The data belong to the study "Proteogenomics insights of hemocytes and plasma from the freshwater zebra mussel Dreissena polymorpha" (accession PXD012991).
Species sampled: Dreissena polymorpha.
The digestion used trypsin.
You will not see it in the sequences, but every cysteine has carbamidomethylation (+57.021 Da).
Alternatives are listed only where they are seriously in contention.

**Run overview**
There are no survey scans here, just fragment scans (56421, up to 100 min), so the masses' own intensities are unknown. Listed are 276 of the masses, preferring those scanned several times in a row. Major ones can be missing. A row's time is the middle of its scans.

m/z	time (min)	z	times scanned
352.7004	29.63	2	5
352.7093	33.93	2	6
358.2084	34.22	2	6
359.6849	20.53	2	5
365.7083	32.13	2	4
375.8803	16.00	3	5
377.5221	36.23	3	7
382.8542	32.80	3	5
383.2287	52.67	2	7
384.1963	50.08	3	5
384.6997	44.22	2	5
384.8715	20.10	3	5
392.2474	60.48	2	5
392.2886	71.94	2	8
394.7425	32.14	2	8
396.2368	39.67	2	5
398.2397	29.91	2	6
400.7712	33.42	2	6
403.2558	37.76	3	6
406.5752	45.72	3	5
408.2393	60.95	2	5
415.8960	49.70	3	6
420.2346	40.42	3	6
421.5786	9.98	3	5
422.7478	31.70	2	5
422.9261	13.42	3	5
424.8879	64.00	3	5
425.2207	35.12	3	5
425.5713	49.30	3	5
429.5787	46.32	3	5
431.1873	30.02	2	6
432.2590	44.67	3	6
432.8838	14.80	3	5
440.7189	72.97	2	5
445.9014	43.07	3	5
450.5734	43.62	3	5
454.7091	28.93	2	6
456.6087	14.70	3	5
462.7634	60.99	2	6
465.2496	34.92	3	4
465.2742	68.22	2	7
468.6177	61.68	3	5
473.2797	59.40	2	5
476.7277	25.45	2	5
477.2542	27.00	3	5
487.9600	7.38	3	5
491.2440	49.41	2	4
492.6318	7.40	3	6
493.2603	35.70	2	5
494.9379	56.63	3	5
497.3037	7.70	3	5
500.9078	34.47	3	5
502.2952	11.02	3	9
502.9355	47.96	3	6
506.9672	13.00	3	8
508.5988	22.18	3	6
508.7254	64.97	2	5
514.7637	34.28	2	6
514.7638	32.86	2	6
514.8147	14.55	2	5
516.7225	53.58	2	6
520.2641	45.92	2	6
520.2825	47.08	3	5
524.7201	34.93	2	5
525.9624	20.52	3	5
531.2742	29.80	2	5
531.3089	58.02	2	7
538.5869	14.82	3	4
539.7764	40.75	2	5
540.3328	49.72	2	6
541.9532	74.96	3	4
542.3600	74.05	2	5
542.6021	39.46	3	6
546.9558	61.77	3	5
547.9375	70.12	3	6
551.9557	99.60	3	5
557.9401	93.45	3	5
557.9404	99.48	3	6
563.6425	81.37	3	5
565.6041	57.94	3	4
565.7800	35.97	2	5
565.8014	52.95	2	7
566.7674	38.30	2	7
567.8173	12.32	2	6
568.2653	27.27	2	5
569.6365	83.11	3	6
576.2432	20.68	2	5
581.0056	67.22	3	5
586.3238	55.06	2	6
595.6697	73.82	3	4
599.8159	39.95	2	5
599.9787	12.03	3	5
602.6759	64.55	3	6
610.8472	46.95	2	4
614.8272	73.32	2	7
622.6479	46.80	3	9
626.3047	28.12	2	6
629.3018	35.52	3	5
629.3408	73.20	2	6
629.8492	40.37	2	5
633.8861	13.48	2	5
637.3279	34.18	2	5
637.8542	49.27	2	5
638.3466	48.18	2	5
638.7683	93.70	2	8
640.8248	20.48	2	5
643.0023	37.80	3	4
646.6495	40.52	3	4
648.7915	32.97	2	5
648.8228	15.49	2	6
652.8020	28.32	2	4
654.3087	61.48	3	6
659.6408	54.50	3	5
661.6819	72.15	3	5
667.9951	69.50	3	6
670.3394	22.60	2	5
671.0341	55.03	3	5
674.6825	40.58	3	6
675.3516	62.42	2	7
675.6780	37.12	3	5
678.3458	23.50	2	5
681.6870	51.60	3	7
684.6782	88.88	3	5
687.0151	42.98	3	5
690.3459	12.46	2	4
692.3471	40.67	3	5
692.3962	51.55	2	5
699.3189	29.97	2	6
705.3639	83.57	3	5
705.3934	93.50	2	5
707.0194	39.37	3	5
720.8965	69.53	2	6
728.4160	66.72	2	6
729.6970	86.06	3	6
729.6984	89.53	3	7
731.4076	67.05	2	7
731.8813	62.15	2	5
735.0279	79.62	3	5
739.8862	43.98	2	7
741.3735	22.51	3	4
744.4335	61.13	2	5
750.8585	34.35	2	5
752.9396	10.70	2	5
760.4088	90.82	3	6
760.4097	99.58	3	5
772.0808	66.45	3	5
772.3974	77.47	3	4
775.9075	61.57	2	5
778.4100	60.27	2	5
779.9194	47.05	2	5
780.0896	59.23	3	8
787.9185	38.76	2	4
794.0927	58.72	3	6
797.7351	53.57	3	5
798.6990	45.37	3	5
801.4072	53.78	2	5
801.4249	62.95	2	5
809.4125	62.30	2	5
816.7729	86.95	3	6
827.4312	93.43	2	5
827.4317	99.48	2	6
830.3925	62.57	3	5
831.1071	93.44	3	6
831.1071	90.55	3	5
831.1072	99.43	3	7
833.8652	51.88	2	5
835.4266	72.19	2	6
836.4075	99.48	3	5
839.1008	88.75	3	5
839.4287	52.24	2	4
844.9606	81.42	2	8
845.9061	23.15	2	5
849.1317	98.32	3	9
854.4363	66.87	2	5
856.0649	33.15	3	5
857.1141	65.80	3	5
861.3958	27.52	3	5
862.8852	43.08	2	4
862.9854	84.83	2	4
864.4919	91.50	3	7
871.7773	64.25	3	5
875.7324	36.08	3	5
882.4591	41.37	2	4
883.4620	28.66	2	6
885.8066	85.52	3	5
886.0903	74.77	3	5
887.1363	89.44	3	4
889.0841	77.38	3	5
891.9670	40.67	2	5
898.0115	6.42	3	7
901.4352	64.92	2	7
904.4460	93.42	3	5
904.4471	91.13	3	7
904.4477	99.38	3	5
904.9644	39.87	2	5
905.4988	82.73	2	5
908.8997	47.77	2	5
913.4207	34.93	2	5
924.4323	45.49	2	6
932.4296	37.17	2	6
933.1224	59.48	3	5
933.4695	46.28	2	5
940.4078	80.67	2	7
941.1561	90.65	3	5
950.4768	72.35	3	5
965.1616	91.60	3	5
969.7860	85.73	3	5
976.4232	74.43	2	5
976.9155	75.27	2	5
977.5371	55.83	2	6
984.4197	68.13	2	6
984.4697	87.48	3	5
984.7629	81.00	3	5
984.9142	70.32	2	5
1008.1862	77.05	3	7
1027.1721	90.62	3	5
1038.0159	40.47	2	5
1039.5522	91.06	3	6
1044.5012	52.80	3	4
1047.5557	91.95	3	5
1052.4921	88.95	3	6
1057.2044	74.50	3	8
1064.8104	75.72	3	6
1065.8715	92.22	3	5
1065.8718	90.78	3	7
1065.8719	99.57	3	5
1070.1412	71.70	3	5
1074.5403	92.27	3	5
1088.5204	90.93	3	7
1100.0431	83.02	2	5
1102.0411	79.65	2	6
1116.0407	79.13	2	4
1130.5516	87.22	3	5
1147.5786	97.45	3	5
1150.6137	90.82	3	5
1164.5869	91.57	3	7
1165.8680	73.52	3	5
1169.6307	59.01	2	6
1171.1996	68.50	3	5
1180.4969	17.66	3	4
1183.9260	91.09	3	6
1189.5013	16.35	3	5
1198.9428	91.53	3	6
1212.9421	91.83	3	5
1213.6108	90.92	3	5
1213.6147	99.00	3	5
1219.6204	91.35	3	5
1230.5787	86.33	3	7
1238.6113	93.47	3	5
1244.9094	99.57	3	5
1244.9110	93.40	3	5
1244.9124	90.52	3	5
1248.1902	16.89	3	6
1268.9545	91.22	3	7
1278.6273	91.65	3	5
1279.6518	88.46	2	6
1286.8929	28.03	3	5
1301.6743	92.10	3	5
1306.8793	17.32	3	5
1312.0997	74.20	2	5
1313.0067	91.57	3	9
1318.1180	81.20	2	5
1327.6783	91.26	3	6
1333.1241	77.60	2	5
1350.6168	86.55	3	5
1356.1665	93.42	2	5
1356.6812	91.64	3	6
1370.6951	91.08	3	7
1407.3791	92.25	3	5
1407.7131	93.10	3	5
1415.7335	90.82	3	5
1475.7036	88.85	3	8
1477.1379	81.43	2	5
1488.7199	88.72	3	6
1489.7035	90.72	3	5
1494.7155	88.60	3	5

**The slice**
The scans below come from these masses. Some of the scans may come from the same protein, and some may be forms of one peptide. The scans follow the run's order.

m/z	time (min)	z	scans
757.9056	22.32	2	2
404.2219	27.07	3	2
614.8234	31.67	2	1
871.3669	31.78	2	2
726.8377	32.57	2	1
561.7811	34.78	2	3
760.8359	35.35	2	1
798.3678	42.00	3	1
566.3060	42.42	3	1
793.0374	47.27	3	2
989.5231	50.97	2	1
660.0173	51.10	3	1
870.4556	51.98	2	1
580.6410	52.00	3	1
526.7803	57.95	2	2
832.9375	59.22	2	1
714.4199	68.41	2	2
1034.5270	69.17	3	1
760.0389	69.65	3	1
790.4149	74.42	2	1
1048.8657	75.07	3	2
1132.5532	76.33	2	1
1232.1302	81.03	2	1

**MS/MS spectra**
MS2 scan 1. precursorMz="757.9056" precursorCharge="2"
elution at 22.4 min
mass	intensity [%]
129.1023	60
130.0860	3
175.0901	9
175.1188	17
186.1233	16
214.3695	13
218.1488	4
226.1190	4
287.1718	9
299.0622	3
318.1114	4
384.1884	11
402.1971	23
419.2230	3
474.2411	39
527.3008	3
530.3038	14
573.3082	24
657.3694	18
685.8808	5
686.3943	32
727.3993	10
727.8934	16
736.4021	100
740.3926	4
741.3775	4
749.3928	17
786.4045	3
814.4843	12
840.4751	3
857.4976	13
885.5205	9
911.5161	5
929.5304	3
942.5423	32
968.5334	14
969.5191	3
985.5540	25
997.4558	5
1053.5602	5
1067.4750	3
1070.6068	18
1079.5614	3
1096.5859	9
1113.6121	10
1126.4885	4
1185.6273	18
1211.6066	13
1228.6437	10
Peaks accounted for:
* 175.1188 = y1+
* 474.2411 = y5+
* 573.3082 = y6+
* 686.3943 = y7+
* 857.4976 = y8+
* 985.5540 = y10+
* 1113.6121 = y11+
* 1228.6437 = y12+
* 287.1718 = b3+
* 402.1971 = b4+
* 840.4751 = y8-NH3+
* 968.5334 = y10-NH3+
* 1096.5859 = y11-NH3+
* 1211.6066 = y12-NH3+
* 384.1884 = b4-H2O+
* 749.3928 = precursor-NH3++
* 186.1233 = int(GK)
Best hit: TGKDQGAK[Carbamyl]LVAGGNR
Estimated confidence: moderate, 80%
Also possible: another sequence or form (very weak, 20%)

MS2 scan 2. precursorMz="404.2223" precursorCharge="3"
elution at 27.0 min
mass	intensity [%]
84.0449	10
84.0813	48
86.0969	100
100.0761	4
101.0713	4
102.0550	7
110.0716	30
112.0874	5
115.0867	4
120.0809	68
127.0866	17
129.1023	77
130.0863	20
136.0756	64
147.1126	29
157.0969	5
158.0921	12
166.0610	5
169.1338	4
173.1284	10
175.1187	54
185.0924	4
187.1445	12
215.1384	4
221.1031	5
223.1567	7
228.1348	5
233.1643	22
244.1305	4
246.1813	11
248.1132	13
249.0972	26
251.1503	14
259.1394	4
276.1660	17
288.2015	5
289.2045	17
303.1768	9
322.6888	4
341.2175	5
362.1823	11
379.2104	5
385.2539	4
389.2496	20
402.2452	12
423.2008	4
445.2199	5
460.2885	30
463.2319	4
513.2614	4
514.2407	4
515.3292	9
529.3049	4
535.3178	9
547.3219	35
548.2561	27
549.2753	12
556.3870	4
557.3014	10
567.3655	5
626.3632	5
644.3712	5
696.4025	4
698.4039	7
Peaks accounted for:
* 175.1187 = y1+
* 276.1660 = y2+
* 389.2496 = y3+
* 460.2885 = y4+
* 547.3219 = y5+
* 644.3712 = y6+
* 322.6888 = y6++
* 379.2104 = b3+
* 158.0921 = y1-NH3+
* 259.1394 = y2-NH3+
* 529.3049 = y5-H2O+
* 626.3632 = y6-H2O+
* 248.1132 = b2-H2O+
* 249.0972 = b2-NH3+
* 362.1823 = b3-NH3+
* 463.2319 = b4-NH3+
* 549.2753 = b5-H2O+
* 101.0713 = a1+
* 84.0449 = imm(Q-NH3)
* 86.0969 = imm(L/I)
* 110.0716 = imm(H)
* 112.0874 = imm(R-NH3)
Best hit: QHLTSPSALTR
Estimated confidence: very strong, 99%

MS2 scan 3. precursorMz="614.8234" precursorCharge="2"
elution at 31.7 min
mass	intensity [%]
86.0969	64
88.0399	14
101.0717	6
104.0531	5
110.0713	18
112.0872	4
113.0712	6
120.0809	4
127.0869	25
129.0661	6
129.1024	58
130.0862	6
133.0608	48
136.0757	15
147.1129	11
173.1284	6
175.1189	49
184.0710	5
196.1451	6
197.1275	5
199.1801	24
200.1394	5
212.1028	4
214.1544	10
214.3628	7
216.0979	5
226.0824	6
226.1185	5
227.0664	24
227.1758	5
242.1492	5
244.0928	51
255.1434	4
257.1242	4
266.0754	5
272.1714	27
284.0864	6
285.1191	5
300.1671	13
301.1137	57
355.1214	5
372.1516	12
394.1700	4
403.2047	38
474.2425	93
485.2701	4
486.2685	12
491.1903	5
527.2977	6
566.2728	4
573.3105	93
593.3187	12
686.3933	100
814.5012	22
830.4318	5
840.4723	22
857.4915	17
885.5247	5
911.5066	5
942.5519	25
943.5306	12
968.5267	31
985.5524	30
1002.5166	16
Peaks accounted for:
* 175.1189 = y1+
* 403.2047 = y4+
* 474.2425 = y5+
* 573.3105 = y6+
* 686.3933 = y7+
* 857.4915 = y8+
* 985.5524 = y10+
* 244.0928 = b2+
* 301.1137 = b3+
* 372.1516 = b4+
* 840.4723 = y8-NH3+
* 911.5066 = y9-NH3+
* 968.5267 = y10-NH3+
* 226.0824 = b2-H2O+
* 227.0664 = b2-NH3+
* 284.0864 = b3-NH3+
* 355.1214 = b4-NH3+
* 88.0399 = a1+
* 216.0979 = a2+
* 129.0661 = int(GA)
* 257.1242 = int(QGA)
* 300.1671 = int(GAK[Carbamyl])
* 86.0969 = imm(L/I)
* 101.0717 = imm(Q)
* 112.0872 = imm(R-NH3)
Best hit: DQGAK[Carbamyl]LVAGGNR
Estimated confidence: strong, 90%

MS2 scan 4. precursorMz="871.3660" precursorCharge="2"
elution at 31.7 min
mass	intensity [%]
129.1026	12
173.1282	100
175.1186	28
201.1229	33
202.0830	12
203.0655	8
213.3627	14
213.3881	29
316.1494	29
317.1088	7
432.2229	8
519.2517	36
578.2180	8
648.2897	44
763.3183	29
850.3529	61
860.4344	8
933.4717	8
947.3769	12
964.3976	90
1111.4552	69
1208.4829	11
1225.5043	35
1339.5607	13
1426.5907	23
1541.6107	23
Peaks accounted for:
* 175.1186 = y1+
* 432.2229 = y3+
* 519.2517 = y4+
* 648.2897 = y5+
* 763.3183 = y6+
* 850.3529 = y7+
* 964.3976 = y8+
* 1111.4552 = y9+
* 1225.5043 = y10+
* 1339.5607 = y11+
* 1426.5907 = y12+
* 1541.6107 = y13+
* 201.1229 = b2+
* 316.1494 = b3+
* 947.3769 = y8-NH3+
* 1208.4829 = y10-NH3+
* 173.1282 = a2+
* 202.0830 = int(SN)
* 203.0655 = int(DS)
* 317.1088 = int(DSN)
Best hit: SIDSNNFNSDESQER
Estimated confidence: very strong, 99%

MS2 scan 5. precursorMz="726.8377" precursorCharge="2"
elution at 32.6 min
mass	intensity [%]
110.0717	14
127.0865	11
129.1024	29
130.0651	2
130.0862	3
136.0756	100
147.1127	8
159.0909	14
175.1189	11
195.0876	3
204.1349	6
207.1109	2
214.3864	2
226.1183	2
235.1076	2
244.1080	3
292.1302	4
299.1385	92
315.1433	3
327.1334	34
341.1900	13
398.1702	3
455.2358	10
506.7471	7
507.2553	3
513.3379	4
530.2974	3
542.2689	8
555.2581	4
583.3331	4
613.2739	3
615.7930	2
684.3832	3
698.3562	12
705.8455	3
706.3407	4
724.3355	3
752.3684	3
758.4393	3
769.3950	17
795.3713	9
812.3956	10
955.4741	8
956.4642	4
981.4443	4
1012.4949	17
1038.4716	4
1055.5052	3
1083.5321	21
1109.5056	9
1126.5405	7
Peaks accounted for: none
Best hit: unknown

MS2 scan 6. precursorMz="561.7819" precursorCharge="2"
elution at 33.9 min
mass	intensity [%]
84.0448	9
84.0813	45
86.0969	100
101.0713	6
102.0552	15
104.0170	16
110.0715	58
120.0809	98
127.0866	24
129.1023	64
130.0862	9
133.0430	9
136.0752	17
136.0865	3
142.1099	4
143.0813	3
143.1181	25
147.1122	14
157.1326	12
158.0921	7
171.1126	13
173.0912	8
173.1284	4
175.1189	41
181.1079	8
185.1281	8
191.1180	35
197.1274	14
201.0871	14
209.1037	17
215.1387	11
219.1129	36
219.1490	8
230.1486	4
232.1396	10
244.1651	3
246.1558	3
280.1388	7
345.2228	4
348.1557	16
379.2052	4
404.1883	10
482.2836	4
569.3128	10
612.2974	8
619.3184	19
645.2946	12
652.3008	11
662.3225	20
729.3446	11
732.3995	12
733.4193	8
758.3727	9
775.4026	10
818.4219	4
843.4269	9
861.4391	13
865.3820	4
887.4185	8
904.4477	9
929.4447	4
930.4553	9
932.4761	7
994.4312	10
Peaks accounted for:
* 175.1189 = y1+
* 404.1883 = y3+
* 662.3225 = y5+
* 775.4026 = y6+
* 904.4477 = y7+
* 219.1129 = b2+
* 348.1557 = b3+
* 158.0921 = y1-NH3+
* 645.2946 = y5-NH3+
* 758.3727 = y6-NH3+
* 379.2052 = y6-H2O++
* 887.4185 = y7-NH3+
* 191.1180 = a2+
* 173.0912 = int(AE-CO)
* 201.0871 = int(AE)
* 84.0448 = imm(E-H2O)
* 86.0969 = imm(L/I)
* 102.0552 = imm(E)
* 120.0809 = imm(F)
Best hit: FAEISK[Carbamyl]NDR
Estimated confidence: strong, 90%

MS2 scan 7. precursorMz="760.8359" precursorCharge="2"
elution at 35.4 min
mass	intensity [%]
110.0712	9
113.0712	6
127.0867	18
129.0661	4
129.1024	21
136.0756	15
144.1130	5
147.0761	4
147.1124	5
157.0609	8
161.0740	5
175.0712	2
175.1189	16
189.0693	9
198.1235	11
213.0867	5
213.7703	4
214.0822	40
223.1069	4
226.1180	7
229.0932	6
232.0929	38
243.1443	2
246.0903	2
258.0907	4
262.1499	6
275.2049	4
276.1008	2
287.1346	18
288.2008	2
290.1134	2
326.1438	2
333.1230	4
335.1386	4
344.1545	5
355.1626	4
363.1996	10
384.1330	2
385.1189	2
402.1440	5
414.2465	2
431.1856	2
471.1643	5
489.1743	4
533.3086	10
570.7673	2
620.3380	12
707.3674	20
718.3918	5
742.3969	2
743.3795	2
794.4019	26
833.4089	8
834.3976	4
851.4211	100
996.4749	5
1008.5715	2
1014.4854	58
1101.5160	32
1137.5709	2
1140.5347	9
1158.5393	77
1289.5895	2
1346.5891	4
Peaks accounted for:
* 175.1189 = y1+
* 262.1499 = y2+
* 363.1996 = y3+
* 533.3086 = y5+
* 620.3380 = y6+
* 707.3674 = y7+
* 794.4019 = y8+
* 851.4211 = y9+
* 1014.4854 = y10+
* 1101.5160 = y11+
* 1158.5393 = y12+
* 1289.5895 = y13+
* 1346.5891 = y14+
* 175.0712 = b2+
* 232.0929 = b3+
* 833.4089 = y9-H2O+
* 834.3976 = y9-NH3+
* 996.4749 = y10-H2O+
* 1140.5347 = y12-H2O+
* 570.7673 = y12-H2O++
* 157.0609 = b2-H2O+
* 214.0822 = b3-H2O+
* 402.1440 = b5-H2O+
* 489.1743 = b6-H2O+
* 147.0761 = a2+
* 161.0740 = int(GM-CO)
* 189.0693 = int(GM)
* 246.0903 = int(GMG)
* 258.0907 = int(SGM-H2O)
* 276.1008 = int(SGM)
* 333.1230 = int(SGMG)
* 136.0756 = imm(Y)
Best hit: SSGMGSYGSSSGLTSR
Estimated confidence: very strong, 99%

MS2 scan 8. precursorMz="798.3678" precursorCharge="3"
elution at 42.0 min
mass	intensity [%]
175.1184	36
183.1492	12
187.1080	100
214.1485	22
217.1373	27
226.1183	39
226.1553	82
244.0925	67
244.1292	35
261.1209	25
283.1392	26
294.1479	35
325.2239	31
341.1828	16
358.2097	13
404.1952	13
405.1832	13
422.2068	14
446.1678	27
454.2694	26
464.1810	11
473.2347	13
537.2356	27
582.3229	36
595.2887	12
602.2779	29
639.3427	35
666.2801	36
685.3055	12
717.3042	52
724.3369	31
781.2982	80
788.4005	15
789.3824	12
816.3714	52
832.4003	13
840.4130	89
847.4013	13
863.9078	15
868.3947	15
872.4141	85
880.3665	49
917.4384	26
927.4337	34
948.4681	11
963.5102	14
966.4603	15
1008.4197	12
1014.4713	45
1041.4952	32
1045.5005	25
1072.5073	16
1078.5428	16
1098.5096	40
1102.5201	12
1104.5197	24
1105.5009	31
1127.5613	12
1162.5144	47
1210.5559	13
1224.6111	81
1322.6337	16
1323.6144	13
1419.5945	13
Peaks accounted for:
* 294.1479 = y2+
* 422.2068 = y3+
* 537.2356 = y4+
* 666.2801 = y5+
* 781.2982 = y6+
* 880.3665 = y7+
* 1008.4197 = y8+
* 1105.5009 = y9+
* 1162.5144 = y10+
* 1419.5945 = y12+
* 872.4141 = y15++
* 187.1080 = b2+
* 244.1292 = b3+
* 358.2097 = y3-CH4SO+
* 404.1952 = y3-H2O+
* 405.1832 = y3-NH3+
* 473.2347 = y4-CH4SO+
* 602.2779 = y5-CH4SO+
* 717.3042 = y6-CH4SO+
* 816.3714 = y7-CH4SO+
* 1098.5096 = y10-CH4SO+
* 840.4130 = y15-CH4SO++
* 863.9078 = y15-NH3++
* 226.1183 = b3-H2O+
* 283.1392 = int(QGP)
* 325.2239 = int(PKV)
* 341.1828 = int(DPK)
* 454.2694 = int(PKVE)
* 582.3229 = int(PKVEQ)
* 639.3427 = int(PKVEQG)
Best hit: SVGSGFDPKVEQGPQVDEDQM[Oxidation]K
Estimated confidence: very strong, 99%

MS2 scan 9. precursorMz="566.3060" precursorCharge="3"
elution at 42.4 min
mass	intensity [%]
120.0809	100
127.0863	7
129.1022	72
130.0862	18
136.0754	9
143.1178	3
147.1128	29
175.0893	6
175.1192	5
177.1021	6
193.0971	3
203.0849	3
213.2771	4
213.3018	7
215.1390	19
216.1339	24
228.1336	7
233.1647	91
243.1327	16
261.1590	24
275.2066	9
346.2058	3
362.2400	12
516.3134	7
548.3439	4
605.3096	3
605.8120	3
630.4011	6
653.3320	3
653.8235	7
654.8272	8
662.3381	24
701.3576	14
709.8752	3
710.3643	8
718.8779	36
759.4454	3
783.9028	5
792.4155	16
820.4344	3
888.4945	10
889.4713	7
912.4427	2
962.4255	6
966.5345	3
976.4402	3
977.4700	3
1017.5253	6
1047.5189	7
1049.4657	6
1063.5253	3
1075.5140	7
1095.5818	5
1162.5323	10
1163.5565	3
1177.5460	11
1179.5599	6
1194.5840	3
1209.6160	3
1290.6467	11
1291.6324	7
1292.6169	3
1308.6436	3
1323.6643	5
Peaks accounted for:
* 147.1128 = y1+
* 275.2066 = y2+
* 362.2400 = y3+
* 548.3439 = y5+
* 966.5345 = y8+
* 1095.5818 = y9+
* 1209.6160 = y10+
* 605.3096 = y10++
* 1323.6643 = y11+
* 662.3381 = y11++
* 718.8779 = y12++
* 792.4155 = y13++
* 261.1590 = b2+
* 129.1022 = y1-H2O+
* 130.0862 = y1-NH3+
* 653.3320 = y11-H2O++
* 653.8235 = y11-NH3++
* 709.8752 = y12-H2O++
* 710.3643 = y12-NH3++
* 783.9028 = y13-NH3++
* 1017.5253 = b8-NH3+
* 233.1647 = a2+
* 216.1339 = int(SK)
* 228.1336 = int(IN)
* 120.0809 = imm(F)
* 605.8120 = y10++ isotope
Best hit: LFINNEFRDSVSKK
Estimated confidence: very strong, 99%

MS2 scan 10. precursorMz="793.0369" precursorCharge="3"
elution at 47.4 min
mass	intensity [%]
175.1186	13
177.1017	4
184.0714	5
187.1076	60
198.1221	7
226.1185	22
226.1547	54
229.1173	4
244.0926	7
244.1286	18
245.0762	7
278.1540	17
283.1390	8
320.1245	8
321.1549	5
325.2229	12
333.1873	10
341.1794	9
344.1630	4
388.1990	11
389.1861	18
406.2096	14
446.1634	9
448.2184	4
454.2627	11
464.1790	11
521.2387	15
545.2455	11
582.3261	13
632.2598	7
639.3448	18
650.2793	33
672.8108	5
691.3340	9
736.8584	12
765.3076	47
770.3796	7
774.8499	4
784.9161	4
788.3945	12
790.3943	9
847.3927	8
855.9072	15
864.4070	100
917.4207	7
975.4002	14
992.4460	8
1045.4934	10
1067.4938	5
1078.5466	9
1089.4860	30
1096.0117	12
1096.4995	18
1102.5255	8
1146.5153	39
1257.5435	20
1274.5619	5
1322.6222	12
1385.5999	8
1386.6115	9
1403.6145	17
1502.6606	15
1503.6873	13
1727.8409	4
Against scan 8, the neutral mass is about 15.99 Da lighter. The peaks in common include that scan's b2+ and b3+. Shifted by that mass: that scan's y2+ to 278.1540, y3+ to 406.2096, y4+ to 521.2387, y6+ to 765.3076, y8+ to 992.4460.
Peaks accounted for:
* 278.1540 = y2+
* 406.2096 = y3+
* 521.2387 = y4+
* 765.3076 = y6+
* 992.4460 = y8+
* 1089.4860 = y9+
* 545.2455 = y9++
* 1146.5153 = y10+
* 1274.5619 = y11+
* 1403.6145 = y12+
* 1502.6606 = y13+
* 1067.4938 = y19++
* 1096.0117 = y20++
* 187.1076 = b2+
* 244.1286 = b3+
* 650.2793 = b7+
* 1727.8409 = b17+
* 864.4070 = b17++
* 388.1990 = y3-H2O+
* 389.1861 = y3-NH3+
* 975.4002 = y8-NH3+
* 1257.5435 = y11-NH3+
* 1385.5999 = y12-H2O+
* 1386.6115 = y12-NH3+
* 226.1185 = b3-H2O+
* 632.2598 = b7-H2O+
* 855.9072 = b17-NH3++
* 226.1547 = int(PK)
* 229.1173 = int(VE)
* 244.0926 = int(DQ)
* 245.0762 = int(DE)
* 283.1390 = int(QGP)
* 320.1245 = int(GFD)
* 325.2229 = int(PKV)
* 341.1794 = int(DPK)
* 454.2627 = int(PKVE)
* 582.3261 = int(PKVEQ)
* 639.3448 = int(PKVEQG)
Best hit: SVGSGFDPKVEQGPQVDEDQMK
Estimated confidence: very strong, 99%

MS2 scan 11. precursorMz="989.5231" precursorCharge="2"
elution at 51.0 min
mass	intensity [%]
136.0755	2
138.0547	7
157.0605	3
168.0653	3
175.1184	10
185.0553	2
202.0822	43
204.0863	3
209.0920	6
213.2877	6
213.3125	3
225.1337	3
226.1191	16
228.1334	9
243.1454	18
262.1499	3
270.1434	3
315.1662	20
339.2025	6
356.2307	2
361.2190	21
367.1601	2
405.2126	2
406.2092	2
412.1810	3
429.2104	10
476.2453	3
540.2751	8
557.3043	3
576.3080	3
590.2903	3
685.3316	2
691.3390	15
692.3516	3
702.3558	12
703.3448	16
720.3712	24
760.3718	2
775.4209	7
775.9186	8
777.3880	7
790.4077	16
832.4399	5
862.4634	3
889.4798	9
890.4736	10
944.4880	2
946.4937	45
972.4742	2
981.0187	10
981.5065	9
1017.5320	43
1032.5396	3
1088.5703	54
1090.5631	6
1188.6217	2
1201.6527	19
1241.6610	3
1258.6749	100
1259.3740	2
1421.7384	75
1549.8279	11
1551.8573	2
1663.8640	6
Peaks accounted for:
* 175.1184 = y1+
* 262.1499 = y2+
* 361.2190 = y3+
* 476.2453 = y4+
* 590.2903 = y5+
* 691.3390 = y6+
* 790.4077 = y7+
* 889.4798 = y8+
* 946.4937 = y9+
* 1017.5320 = y10+
* 1088.5703 = y11+
* 1201.6527 = y12+
* 1258.6749 = y13+
* 1421.7384 = y14+
* 1549.8279 = y15+
* 775.4209 = y15++
* 1663.8640 = y16+
* 832.4399 = y16++
* 202.0822 = b2+
* 315.1662 = b3+
* 429.2104 = b4+
* 557.3043 = b5+
* 720.3712 = b6+
* 777.3880 = b7+
* 890.4736 = b8+
* 1032.5396 = b10+
* 1188.6217 = b12+
* 1241.6610 = y13-NH3+
* 185.0553 = b2-NH3+
* 412.1810 = b4-NH3+
* 540.2751 = b5-NH3+
* 702.3558 = b6-H2O+
* 703.3448 = b6-NH3+
* 760.3718 = b7-NH3+
* 944.4880 = b9-NH3+
* 981.0187 = precursor-NH3++
* 228.1334 = int(NL)
* 243.1454 = int(NK)
* 356.2307 = int(LNK)
* 405.2126 = int(YGLA)
* 406.2092 = int(NKY)
* 136.0755 = imm(Y)
* 775.9186 = y15++ isotope
Best hit: SNLNKYGLAAGVVTNDVSR
Estimated confidence: very strong, 99%

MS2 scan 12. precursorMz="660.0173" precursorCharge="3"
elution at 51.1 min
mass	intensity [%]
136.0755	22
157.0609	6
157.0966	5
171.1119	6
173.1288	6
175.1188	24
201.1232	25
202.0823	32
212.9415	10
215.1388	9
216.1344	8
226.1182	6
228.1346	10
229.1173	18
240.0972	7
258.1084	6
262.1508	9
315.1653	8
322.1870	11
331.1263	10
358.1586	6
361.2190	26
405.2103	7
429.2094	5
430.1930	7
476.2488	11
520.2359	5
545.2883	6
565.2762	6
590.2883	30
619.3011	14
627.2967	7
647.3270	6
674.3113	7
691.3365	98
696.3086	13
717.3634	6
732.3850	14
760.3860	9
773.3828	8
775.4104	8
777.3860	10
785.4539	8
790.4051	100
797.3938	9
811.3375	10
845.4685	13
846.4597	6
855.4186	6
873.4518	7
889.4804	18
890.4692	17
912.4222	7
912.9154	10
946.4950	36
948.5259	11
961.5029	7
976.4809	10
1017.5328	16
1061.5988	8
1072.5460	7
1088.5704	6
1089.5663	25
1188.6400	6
The same neutral mass as scan 11, in a different charge state and at about the same time. The peaks in common include scan 11's y4+, y5+, y6+, y7+, y8+, y9+, y10+ and y11+.
Peaks accounted for:
* 175.1188 = y1+
* 262.1508 = y2+
* 361.2190 = y3+
* 476.2488 = y4+
* 590.2883 = y5+
* 691.3365 = y6+
* 790.4051 = y7+
* 889.4804 = y8+
* 946.4950 = y9+
* 1017.5328 = y10+
* 1088.5704 = y11+
* 202.0823 = b2+
* 315.1653 = b3+
* 429.2094 = b4+
* 777.3860 = b7+
* 890.4692 = b8+
* 961.5029 = b9+
* 1089.5663 = b11+
* 545.2883 = b11++
* 1188.6400 = b12+
* 674.3113 = y6-NH3+
* 773.3828 = y7-NH3+
* 873.4518 = b8-NH3+
* 1072.5460 = b11-NH3+
* 157.0966 = int(GV)
* 171.1119 = int(GL)
* 173.1288 = int(VT-CO)
* 201.1232 = int(VT)
* 228.1346 = int(NL)
* 331.1263 = int(TND)
* 405.2103 = int(YGLA)
* 430.1930 = int(VTND)
* 136.0755 = imm(Y)
Best hit: SNLNKYGLAAGVVTNDVSR
Estimated confidence: very strong, 99%

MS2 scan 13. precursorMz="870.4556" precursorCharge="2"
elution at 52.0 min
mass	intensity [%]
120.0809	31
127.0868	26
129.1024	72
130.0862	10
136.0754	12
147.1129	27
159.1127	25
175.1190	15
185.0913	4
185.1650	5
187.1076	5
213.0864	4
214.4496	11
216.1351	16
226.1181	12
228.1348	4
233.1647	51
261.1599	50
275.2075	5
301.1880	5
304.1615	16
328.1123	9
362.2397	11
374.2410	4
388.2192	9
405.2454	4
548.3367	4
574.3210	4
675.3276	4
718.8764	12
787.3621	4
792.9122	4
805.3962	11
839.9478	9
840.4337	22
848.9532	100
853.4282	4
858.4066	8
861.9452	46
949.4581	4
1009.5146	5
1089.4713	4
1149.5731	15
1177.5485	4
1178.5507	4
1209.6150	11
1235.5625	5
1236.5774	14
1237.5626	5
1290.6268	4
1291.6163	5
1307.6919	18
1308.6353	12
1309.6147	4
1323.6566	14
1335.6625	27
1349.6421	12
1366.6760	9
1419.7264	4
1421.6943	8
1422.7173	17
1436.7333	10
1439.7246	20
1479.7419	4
Peaks accounted for:
* 147.1129 = y1+
* 405.2454 = y3+
* 1366.6760 = y11+
* 1479.7419 = y12+
* 261.1599 = b2+
* 374.2410 = b3+
* 1149.5731 = b9+
* 1236.5774 = b10+
* 1335.6625 = b11+
* 1422.7173 = b12+
* 129.1024 = y1-H2O+
* 130.0862 = y1-NH3+
* 301.1880 = y2-NH3+
* 388.2192 = y3-NH3+
* 574.3210 = y5-NH3+
* 1349.6421 = y11-NH3+
* 675.3276 = y11-NH3++
* 805.3962 = y13-NH3++
* 233.1647 = a2+
* 861.9452 = precursor-NH3++
* 120.0809 = imm(F)
Best hit: LFINNEFRDSVSK[Carbamyl]K
Estimated confidence: very weak, 35%
Also possible: [Carbamyl]-LFINNEFRDSVSKK (very weak, 15%); another sequence or form (weak, 50%)

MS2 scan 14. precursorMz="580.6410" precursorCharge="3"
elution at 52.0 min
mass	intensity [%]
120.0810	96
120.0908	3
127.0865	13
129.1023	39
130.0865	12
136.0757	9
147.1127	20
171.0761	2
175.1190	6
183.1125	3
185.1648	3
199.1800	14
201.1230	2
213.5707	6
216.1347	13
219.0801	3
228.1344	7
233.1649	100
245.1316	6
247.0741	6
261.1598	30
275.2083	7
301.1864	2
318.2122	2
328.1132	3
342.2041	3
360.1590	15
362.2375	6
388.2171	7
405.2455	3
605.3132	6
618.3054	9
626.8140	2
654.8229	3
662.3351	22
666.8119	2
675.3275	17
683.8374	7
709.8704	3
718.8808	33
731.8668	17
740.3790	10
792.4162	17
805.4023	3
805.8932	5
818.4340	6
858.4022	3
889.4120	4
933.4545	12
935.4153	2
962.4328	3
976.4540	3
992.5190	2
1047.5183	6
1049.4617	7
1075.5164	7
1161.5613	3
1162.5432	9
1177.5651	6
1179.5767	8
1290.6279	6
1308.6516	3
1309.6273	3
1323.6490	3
Peaks accounted for:
* 147.1127 = y1+
* 318.2122 = y2+
* 405.2455 = y3+
* 626.8140 = y10++
* 683.8374 = y11++
* 740.3790 = y12++
* 261.1598 = b2+
* 129.1023 = y1-H2O+
* 130.0865 = y1-NH3+
* 301.1864 = y2-NH3+
* 388.2171 = y3-NH3+
* 992.5190 = y8-NH3+
* 618.3054 = y10-NH3++
* 675.3275 = y11-NH3++
* 731.8668 = y12-NH3++
* 805.4023 = y13-NH3++
* 233.1649 = a2+
* 228.1344 = int(IN)
* 120.0810 = imm(F)
Best hit: LFINNEFRDSVSK[Carbamyl]K
Estimated confidence: very weak, 35%
Also possible: another sequence or form (moderate, 65%)

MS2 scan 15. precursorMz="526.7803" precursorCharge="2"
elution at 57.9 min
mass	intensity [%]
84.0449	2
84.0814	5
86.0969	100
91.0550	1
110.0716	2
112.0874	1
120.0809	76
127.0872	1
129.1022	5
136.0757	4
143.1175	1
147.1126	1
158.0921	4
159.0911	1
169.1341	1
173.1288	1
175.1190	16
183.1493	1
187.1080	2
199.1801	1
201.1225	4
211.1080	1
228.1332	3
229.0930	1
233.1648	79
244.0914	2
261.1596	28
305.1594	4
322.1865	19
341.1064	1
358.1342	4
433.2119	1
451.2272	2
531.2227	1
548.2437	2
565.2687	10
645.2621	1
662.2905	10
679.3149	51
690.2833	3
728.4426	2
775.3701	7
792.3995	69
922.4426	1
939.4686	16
Relative to scan 9, this peptide measures about 644.35 Da lighter. The peaks in common include scan 9's b2+. Shifted by that mass: scan 9's y8+ to 322.1865 (y2+ here), y9+ to 451.2272 (y3+ here), y10+ to 565.2687 (y4+ here), y11+ to 679.3149 (y5+ here).
Peaks accounted for:
* 175.1190 = y1+
* 322.1865 = y2+
* 451.2272 = y3+
* 565.2687 = y4+
* 679.3149 = y5+
* 792.3995 = y6+
* 939.4686 = y7+
* 261.1596 = b2+
* 158.0921 = y1-NH3+
* 305.1594 = y2-NH3+
* 548.2437 = y4-NH3+
* 662.2905 = y5-NH3+
* 775.3701 = y6-NH3+
* 922.4426 = y7-NH3+
* 233.1648 = a2+
* 228.1332 = int(IN)
* 229.0930 = int(NN)
* 244.0914 = int(NE)
* 358.1342 = int(NNE)
* 84.0449 = imm(E-H2O)
* 86.0969 = imm(L/I)
* 112.0874 = imm(R-NH3)
* 120.0809 = imm(F)
Best hit: LFINNEFR
Estimated confidence: very strong, 99%

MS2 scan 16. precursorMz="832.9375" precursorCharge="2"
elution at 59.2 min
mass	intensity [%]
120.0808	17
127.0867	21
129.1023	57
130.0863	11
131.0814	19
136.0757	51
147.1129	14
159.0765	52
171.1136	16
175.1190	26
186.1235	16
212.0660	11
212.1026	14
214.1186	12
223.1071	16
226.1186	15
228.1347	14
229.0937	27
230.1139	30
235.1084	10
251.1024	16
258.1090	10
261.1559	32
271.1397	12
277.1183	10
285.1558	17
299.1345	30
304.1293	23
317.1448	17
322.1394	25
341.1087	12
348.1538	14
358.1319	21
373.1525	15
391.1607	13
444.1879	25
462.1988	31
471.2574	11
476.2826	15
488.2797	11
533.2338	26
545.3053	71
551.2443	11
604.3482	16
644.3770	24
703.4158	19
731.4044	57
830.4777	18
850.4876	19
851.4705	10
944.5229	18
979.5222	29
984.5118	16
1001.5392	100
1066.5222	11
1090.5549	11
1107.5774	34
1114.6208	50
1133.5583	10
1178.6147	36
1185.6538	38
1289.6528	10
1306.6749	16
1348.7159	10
Peaks accounted for:
* 147.1129 = y1+
* 261.1559 = y2+
* 488.2797 = y4+
* 545.3053 = y5+
* 644.3770 = y6+
* 731.4044 = y7+
* 830.4777 = y8+
* 944.5229 = y9+
* 1001.5392 = y10+
* 1114.6208 = y11+
* 1185.6538 = y12+
* 1348.7159 = y13+
* 159.0765 = b2+
* 230.1139 = b3+
* 317.1448 = b4+
* 551.2443 = b6+
* 129.1023 = y1-H2O+
* 130.0863 = y1-NH3+
* 471.2574 = y4-NH3+
* 984.5118 = y10-NH3+
* 212.1026 = b3-H2O+
* 299.1345 = b4-H2O+
* 462.1988 = b5-H2O+
* 533.2338 = b6-H2O+
* 131.0814 = a2+
* 171.1136 = int(LG)
* 186.1235 = int(NV-CO)
* 214.1186 = int(NV)
* 223.1071 = int(SY-CO)
* 228.1347 = int(NL)
* 235.1084 = int(YA)
* 251.1024 = int(SY)
* 271.1397 = int(GNV)
* 285.1558 = int(LGN)
* 304.1293 = int(ASY-H2O)
* 322.1394 = int(ASY)
* 136.0757 = imm(Y)
Best hit: SAASYALGNVSVGNLNK
Estimated confidence: very strong, 99%

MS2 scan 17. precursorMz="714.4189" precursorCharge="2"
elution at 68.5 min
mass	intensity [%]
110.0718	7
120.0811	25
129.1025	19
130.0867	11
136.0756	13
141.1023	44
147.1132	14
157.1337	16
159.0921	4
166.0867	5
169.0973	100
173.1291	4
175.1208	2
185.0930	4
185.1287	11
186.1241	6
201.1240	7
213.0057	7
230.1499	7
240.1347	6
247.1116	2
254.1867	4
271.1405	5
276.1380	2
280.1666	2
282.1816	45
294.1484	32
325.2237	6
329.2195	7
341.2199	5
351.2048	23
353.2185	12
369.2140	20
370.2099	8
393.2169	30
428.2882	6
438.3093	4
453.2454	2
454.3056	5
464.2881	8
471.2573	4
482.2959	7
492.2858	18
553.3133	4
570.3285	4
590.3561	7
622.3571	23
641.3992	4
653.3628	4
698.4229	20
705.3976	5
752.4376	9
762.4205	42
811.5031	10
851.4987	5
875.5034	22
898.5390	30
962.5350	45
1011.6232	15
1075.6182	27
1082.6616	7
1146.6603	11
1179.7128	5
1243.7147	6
Peaks accounted for:
* 147.1132 = y1+
* 294.1484 = y2+
* 393.2169 = y3+
* 492.2858 = y4+
* 705.3976 = y6+
* 762.4205 = y7+
* 875.5034 = y8+
* 962.5350 = y9+
* 1075.6182 = y10+
* 1146.6603 = y11+
* 1243.7147 = y12+
* 622.3571 = y12++
* 185.1287 = b2+
* 282.1816 = b3+
* 353.2185 = b4+
* 129.1025 = y1-H2O+
* 130.0867 = y1-NH3+
* 230.1499 = y2-CH4SO+
* 276.1380 = y2-H2O+
* 329.2195 = y3-CH4SO+
* 428.2882 = y4-CH4SO+
* 641.3992 = y6-CH4SO+
* 698.4229 = y7-CH4SO+
* 811.5031 = y8-CH4SO+
* 898.5390 = y9-CH4SO+
* 1011.6232 = y10-CH4SO+
* 1082.6616 = y11-CH4SO+
* 1179.7128 = y12-CH4SO+
* 590.3561 = y12-CH4SO++
* 157.1337 = a2+
* 254.1867 = a3+
* 325.2237 = a4+
* 141.1023 = int(AP-CO)
* 169.0973 = int(AP)
* 173.1291 = int(LS-CO)
* 201.1240 = int(LS)
* 240.1347 = int(APA)
* 247.1116 = int(VM[Oxidation])
* 271.1405 = int(GNV)
* 369.2140 = int(PALS)
* 370.2099 = int(GNVV)
* 482.2959 = int(PALSL)
Best hit: LAPALSLGNVVVM[Oxidation]K
Estimated confidence: very strong, 99%

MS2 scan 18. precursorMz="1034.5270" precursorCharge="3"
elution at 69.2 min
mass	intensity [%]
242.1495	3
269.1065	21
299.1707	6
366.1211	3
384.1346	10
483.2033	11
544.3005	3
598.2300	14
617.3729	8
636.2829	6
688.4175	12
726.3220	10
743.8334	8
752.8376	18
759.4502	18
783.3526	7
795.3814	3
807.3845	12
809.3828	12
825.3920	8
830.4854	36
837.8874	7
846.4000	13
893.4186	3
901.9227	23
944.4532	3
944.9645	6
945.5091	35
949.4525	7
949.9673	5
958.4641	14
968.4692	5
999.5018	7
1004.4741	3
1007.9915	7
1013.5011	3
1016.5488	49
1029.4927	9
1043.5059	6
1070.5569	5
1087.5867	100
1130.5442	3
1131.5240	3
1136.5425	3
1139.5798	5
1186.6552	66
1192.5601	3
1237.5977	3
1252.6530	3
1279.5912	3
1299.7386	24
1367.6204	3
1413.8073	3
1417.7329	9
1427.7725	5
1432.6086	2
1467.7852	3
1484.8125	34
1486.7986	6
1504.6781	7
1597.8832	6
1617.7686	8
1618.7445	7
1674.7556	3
Peaks accounted for:
* 617.3729 = y5+
* 688.4175 = y6+
* 759.4502 = y7+
* 830.4854 = y8+
* 945.5091 = y9+
* 1016.5488 = y10+
* 1087.5867 = y11+
* 544.3005 = y11++
* 1186.6552 = y12+
* 1299.7386 = y13+
* 1427.7725 = y14+
* 1484.8125 = y15+
* 1597.8832 = y16+
* 269.1065 = b2+
* 384.1346 = b3+
* 483.2033 = b4+
* 598.2300 = b5+
* 726.3220 = b6+
* 825.3920 = b7+
* 1029.4927 = b9+
* 1130.5442 = b10+
* 1504.6781 = b14+
* 752.8376 = b14++
* 1617.7686 = b15+
* 809.3828 = b15++
* 1674.7556 = b16+
* 837.8874 = b16++
* 901.9227 = b17++
* 958.4641 = b18++
* 1007.9915 = b19++
* 1043.5059 = b20++
* 1136.5425 = b22++
* 1070.5569 = y11-NH3+
* 1467.7852 = y15-NH3+
* 366.1211 = b3-H2O+
* 807.3845 = b7-H2O+
* 743.8334 = b14-H2O++
* 893.4186 = b17-NH3++
* 949.4525 = b18-H2O++
* 949.9673 = b18-NH3++
* 242.1495 = int(QL)
* 299.1707 = int(IGQ)
Best hit: HMDVDKVGFTGSTEIGQLVAADAAASNLKR
Estimated confidence: very strong, 99%

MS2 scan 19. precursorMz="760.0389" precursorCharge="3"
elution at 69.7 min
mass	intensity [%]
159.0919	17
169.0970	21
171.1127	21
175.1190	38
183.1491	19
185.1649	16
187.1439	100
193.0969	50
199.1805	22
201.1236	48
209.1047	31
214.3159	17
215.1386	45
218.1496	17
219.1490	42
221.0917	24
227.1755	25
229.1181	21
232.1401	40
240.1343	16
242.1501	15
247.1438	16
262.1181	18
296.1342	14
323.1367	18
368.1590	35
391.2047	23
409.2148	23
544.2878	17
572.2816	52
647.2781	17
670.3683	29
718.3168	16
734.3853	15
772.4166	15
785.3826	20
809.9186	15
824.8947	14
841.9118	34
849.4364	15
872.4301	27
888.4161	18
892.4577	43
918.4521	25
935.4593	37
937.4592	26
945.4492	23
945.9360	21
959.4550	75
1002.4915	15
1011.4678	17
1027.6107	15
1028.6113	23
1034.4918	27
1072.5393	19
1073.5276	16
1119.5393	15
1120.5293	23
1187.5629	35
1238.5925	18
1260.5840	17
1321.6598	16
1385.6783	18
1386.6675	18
Peaks accounted for:
* 218.1496 = y2+
* 937.4592 = y8+
* 1238.5925 = y11+
* 1385.6783 = y12+
* 841.9118 = y15++
* 221.0917 = b2+
* 368.1590 = b3+
* 201.1236 = y2-NH3+
* 1321.6598 = y12-CH4SO+
* 809.9186 = y15-CH4SO++
* 193.0969 = a2+
Best hit: GYFVEPTVFSDVKDDM[Oxidation]TIAK
Estimated confidence: strong, 90%

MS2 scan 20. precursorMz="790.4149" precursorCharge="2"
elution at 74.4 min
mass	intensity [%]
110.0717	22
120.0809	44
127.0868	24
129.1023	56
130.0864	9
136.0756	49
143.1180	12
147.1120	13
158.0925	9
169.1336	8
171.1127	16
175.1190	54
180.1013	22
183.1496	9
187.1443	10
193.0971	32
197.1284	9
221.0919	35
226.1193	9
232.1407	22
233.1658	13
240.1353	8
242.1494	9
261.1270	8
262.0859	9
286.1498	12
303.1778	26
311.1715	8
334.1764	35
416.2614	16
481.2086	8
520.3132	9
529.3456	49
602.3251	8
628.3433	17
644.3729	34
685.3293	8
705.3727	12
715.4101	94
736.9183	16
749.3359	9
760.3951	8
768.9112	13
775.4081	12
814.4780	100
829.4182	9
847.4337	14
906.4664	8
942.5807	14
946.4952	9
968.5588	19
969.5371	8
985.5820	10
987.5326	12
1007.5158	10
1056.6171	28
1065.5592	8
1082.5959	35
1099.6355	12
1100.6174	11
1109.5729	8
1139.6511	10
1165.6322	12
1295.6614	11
Peaks accounted for:
* 175.1190 = y1+
* 303.1778 = y2+
* 416.2614 = y3+
* 529.3456 = y4+
* 644.3729 = y5+
* 715.4101 = y6+
* 814.4780 = y7+
* 985.5820 = y8+
* 221.0919 = b2+
* 334.1764 = b3+
* 481.2086 = b4+
* 158.0925 = y1-NH3+
* 286.1498 = y2-NH3+
* 968.5588 = y8-NH3+
* 1082.5959 = y9-NH3+
* 749.3359 = b6-NH3+
* 193.0971 = a2+
* 143.1180 = int(VA-CO)
* 171.1127 = int(VA)
* 242.1494 = int(IQ)
* 261.1270 = int(LM[Oxidation])
* 262.0859 = int(M[Oxidation]N)
* 136.0756 = imm(Y)
Best hit: GYLM[Oxidation]NK[Carbamyl]VADLIQR
Estimated confidence: strong, 90%

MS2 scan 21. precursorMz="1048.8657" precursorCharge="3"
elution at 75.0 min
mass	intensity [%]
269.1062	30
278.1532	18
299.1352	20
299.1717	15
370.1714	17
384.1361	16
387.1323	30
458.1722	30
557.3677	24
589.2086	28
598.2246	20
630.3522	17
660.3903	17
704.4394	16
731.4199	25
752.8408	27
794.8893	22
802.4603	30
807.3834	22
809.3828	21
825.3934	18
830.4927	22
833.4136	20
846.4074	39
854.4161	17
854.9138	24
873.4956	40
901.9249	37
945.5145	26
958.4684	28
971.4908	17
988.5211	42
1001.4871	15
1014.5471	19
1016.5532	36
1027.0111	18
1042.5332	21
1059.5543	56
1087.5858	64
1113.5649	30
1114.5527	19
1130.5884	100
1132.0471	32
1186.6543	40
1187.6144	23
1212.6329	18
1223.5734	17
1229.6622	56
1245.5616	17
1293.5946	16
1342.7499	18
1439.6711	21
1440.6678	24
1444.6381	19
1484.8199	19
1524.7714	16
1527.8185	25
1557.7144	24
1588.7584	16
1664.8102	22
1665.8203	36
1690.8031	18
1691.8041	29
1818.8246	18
Compared with scan 18, the neutral mass is about 43.02 Da heavier. Shared peaks include scan 18's b2+, b3+, b5+, b7+, b14++, b15++, b17++ and b18++. Shifted by that mass: that scan's y5+ to 660.3903, y6+ to 731.4199, y7+ to 802.4603, y8+ to 873.4956, y9+ to 988.5211.
Peaks accounted for:
* 660.3903 = y5+
* 731.4199 = y6+
* 802.4603 = y7+
* 873.4956 = y8+
* 988.5211 = y9+
* 1059.5543 = y10+
* 1130.5884 = y11+
* 1229.6622 = y12+
* 1342.7499 = y13+
* 1527.8185 = y15+
* 269.1062 = b2+
* 384.1361 = b3+
* 598.2246 = b5+
* 825.3934 = b7+
* 752.8408 = b14++
* 809.3828 = b15++
* 901.9249 = b17++
* 958.4684 = b18++
* 971.4908 = y9-NH3+
* 1042.5332 = y10-NH3+
* 1113.5649 = y11-NH3+
* 1212.6329 = y12-NH3+
* 807.3834 = b7-H2O+
* 299.1717 = int(IGQ)
Best hit: HMDVDKVGFTGSTEIGQLVAADAAASNLK[Carbamyl]R
Estimated confidence: strong, 90%

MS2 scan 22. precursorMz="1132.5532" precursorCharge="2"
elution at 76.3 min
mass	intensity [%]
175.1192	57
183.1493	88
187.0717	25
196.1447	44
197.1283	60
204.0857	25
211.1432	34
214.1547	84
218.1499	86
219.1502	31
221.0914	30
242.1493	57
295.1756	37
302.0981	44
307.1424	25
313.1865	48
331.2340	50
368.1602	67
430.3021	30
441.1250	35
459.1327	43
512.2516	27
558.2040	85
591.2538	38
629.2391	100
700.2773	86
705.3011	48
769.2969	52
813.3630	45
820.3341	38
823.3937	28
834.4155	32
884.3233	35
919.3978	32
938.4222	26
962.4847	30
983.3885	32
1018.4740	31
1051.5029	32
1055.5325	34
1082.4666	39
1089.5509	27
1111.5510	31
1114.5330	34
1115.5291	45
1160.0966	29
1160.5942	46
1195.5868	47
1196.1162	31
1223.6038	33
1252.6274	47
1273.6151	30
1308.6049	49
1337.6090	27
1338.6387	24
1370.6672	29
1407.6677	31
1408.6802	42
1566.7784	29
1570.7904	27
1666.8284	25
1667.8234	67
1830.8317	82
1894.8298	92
Peaks accounted for:
* 218.1499 = y2+
* 331.2340 = y3+
* 1666.8284 = y15+
* 221.0914 = b2+
* 368.1602 = b3+
* 1830.8317 = b16+
* 1667.8234 = y15+ isotope
Best hit: GYFVEPTVFSDVKDDMTIAK isolated at M+2
Estimated confidence: very weak, 30%
Also possible: another sequence or form (moderate, 70%)

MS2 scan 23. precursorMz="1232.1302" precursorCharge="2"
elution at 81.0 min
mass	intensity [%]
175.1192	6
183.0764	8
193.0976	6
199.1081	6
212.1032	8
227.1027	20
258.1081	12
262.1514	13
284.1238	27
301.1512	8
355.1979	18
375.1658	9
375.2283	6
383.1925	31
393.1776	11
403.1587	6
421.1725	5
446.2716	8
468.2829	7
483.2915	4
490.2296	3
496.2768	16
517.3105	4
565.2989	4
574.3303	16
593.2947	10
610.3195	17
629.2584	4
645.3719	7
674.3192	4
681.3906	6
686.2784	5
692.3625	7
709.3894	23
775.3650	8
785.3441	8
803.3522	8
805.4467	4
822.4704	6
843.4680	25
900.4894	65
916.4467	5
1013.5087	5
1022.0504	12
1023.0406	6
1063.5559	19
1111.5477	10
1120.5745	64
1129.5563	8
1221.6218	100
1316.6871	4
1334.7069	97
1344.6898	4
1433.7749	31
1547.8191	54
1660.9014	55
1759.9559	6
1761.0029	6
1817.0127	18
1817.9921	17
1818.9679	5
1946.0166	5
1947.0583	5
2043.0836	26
Peaks accounted for:
* 175.1192 = y1+
* 262.1514 = y2+
* 446.2716 = y4+
* 517.3105 = y5+
* 574.3303 = y6+
* 645.3719 = y7+
* 843.4680 = y9+
* 900.4894 = y10+
* 1063.5559 = y11+
* 1120.5745 = y12+
* 1221.6218 = y13+
* 1334.7069 = y14+
* 1433.7749 = y15+
* 1547.8191 = y16+
* 1660.9014 = y17+
* 1759.9559 = y18+
* 1946.0166 = y20+
* 2043.0836 = y21+
* 1022.0504 = y21++
* 258.1081 = b3+
* 421.1725 = b4+
* 803.3522 = b8+
* 916.4467 = b9+
* 1129.5563 = b11+
* 1316.6871 = y14-H2O+
* 183.0764 = b2-H2O+
* 403.1587 = b4-H2O+
* 629.2584 = b6-H2O+
* 686.2784 = b7-H2O+
* 785.3441 = b8-H2O+
* 1111.5477 = b11-H2O+
* 393.1776 = a4+
* 775.3650 = a8+
* 199.1081 = int(PT)
* 227.1027 = int(PE)
* 284.1238 = int(PEG)
* 301.1512 = int(TAGA)
* 375.1658 = int(GYGP)
* 383.1925 = int(PEGV)
* 496.2768 = int(PEGVL)
* 610.3195 = int(PEGVLN)
Best hit: EAGYPEGVLNVITGYGPTAGAAISR
Estimated confidence: very strong, 99%

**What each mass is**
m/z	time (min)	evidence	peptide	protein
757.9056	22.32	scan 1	TGKDQGAK[Carbamyl]LVAGGNR (uncertain)	aldehyde dehydrogenase (NAD(+)) (A0A9D4HA63), if the peptide is right
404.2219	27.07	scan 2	QHLTSPSALTR	TATA-binding protein interacting (TIP20) domain-containing protein (A0A9D4SBN0)
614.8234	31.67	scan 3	DQGAK[Carbamyl]LVAGGNR	aldehyde dehydrogenase (NAD(+)) (A0A9D4HA63)
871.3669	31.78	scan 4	SIDSNNFNSDESQER	ADP-ribosylation factor-like protein 6-interacting protein 1 (A0A9D4MCL1)
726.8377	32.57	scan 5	unknown	-
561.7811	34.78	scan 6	FAEISK[Carbamyl]NDR	RRM domain-containing protein (A0A9D4KC28)
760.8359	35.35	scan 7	SSGMGSYGSSSGLTSR	RRM domain-containing protein (A0A9D4KC28)
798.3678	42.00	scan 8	SVGSGFDPKVEQGPQVDEDQM[Oxidation]K	aldehyde dehydrogenase (NAD(+)) (A0A9D4HA63)
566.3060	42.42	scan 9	LFINNEFRDSVSKK	aldehyde dehydrogenase (NAD(+)) (A0A9D4HA63)
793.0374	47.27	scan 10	SVGSGFDPKVEQGPQVDEDQMK	aldehyde dehydrogenase (NAD(+)) (A0A9D4HA63)
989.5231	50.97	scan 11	SNLNKYGLAAGVVTNDVSR	aldehyde dehydrogenase (NAD(+)) (A0A9D4HA63)
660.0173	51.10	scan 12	SNLNKYGLAAGVVTNDVSR	aldehyde dehydrogenase (NAD(+)) (A0A9D4HA63)
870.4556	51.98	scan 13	LFINNEFRDSVSK[Carbamyl]K (only a guess)	aldehyde dehydrogenase (NAD(+)) (A0A9D4HA63), if the peptide is right
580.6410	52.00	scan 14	LFINNEFRDSVSK[Carbamyl]K (only a guess)	aldehyde dehydrogenase (NAD(+)) (A0A9D4HA63), if the peptide is right
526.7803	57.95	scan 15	LFINNEFR	aldehyde dehydrogenase (NAD(+)) (A0A9D4HA63)
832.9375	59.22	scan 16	SAASYALGNVSVGNLNK	TATA-binding protein interacting (TIP20) domain-containing protein (A0A9D4SBN0)
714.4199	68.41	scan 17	LAPALSLGNVVVM[Oxidation]K	aldehyde dehydrogenase (NAD(+)) (A0A9D4HA63)
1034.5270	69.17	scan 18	HMDVDKVGFTGSTEIGQLVAADAAASNLKR	aldehyde dehydrogenase (NAD(+)) (A0A9D4HA63)
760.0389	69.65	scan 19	GYFVEPTVFSDVKDDM[Oxidation]TIAK	aldehyde dehydrogenase (NAD(+)) (A0A9D4HA63)
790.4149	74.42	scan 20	GYLM[Oxidation]NK[Carbamyl]VADLIQR	aldehyde dehydrogenase (NAD(+)) (A0A9D4HA63)
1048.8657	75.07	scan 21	HMDVDKVGFTGSTEIGQLVAADAAASNLK[Carbamyl]R	aldehyde dehydrogenase (NAD(+)) (A0A9D4HA63)
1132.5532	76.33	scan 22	GYFVEPTVFSDVKDDMTIAK isolated at M+2 (only a guess)	aldehyde dehydrogenase (NAD(+)) (A0A9D4HA63), if the peptide is right
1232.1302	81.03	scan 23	EAGYPEGVLNVITGYGPTAGAAISR	aldehyde dehydrogenase (NAD(+)) (A0A9D4HA63)

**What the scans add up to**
- Scans 2 and 16: 2 peptides of TATA-binding protein interacting (TIP20) domain-containing protein (DPMN_021261, A0A9D4SBN0). These scans cover residues 152-168 and 255-265 of its 515 residues.
- Scans 3, 8, 9, 10, 11, 12, 15, 17, 18, 19, 20, 21 and 23: 10 peptides of aldehyde dehydrogenase (NAD(+)) (DPMN_103504, A0A9D4HA63). These scans cover residues 42-55, 105-117, 199-212, 230-284, 350-371, 382-393, 398-417 and 440-458 of its 520 residues. Scans 1, 13, 14 and 22 may belong here too.
- Scans 6 and 7: 2 peptides of RRM domain-containing protein (DPMN_109978, A0A9D4KC28). These scans cover residues 358-373 and 428-436 of its 476 residues.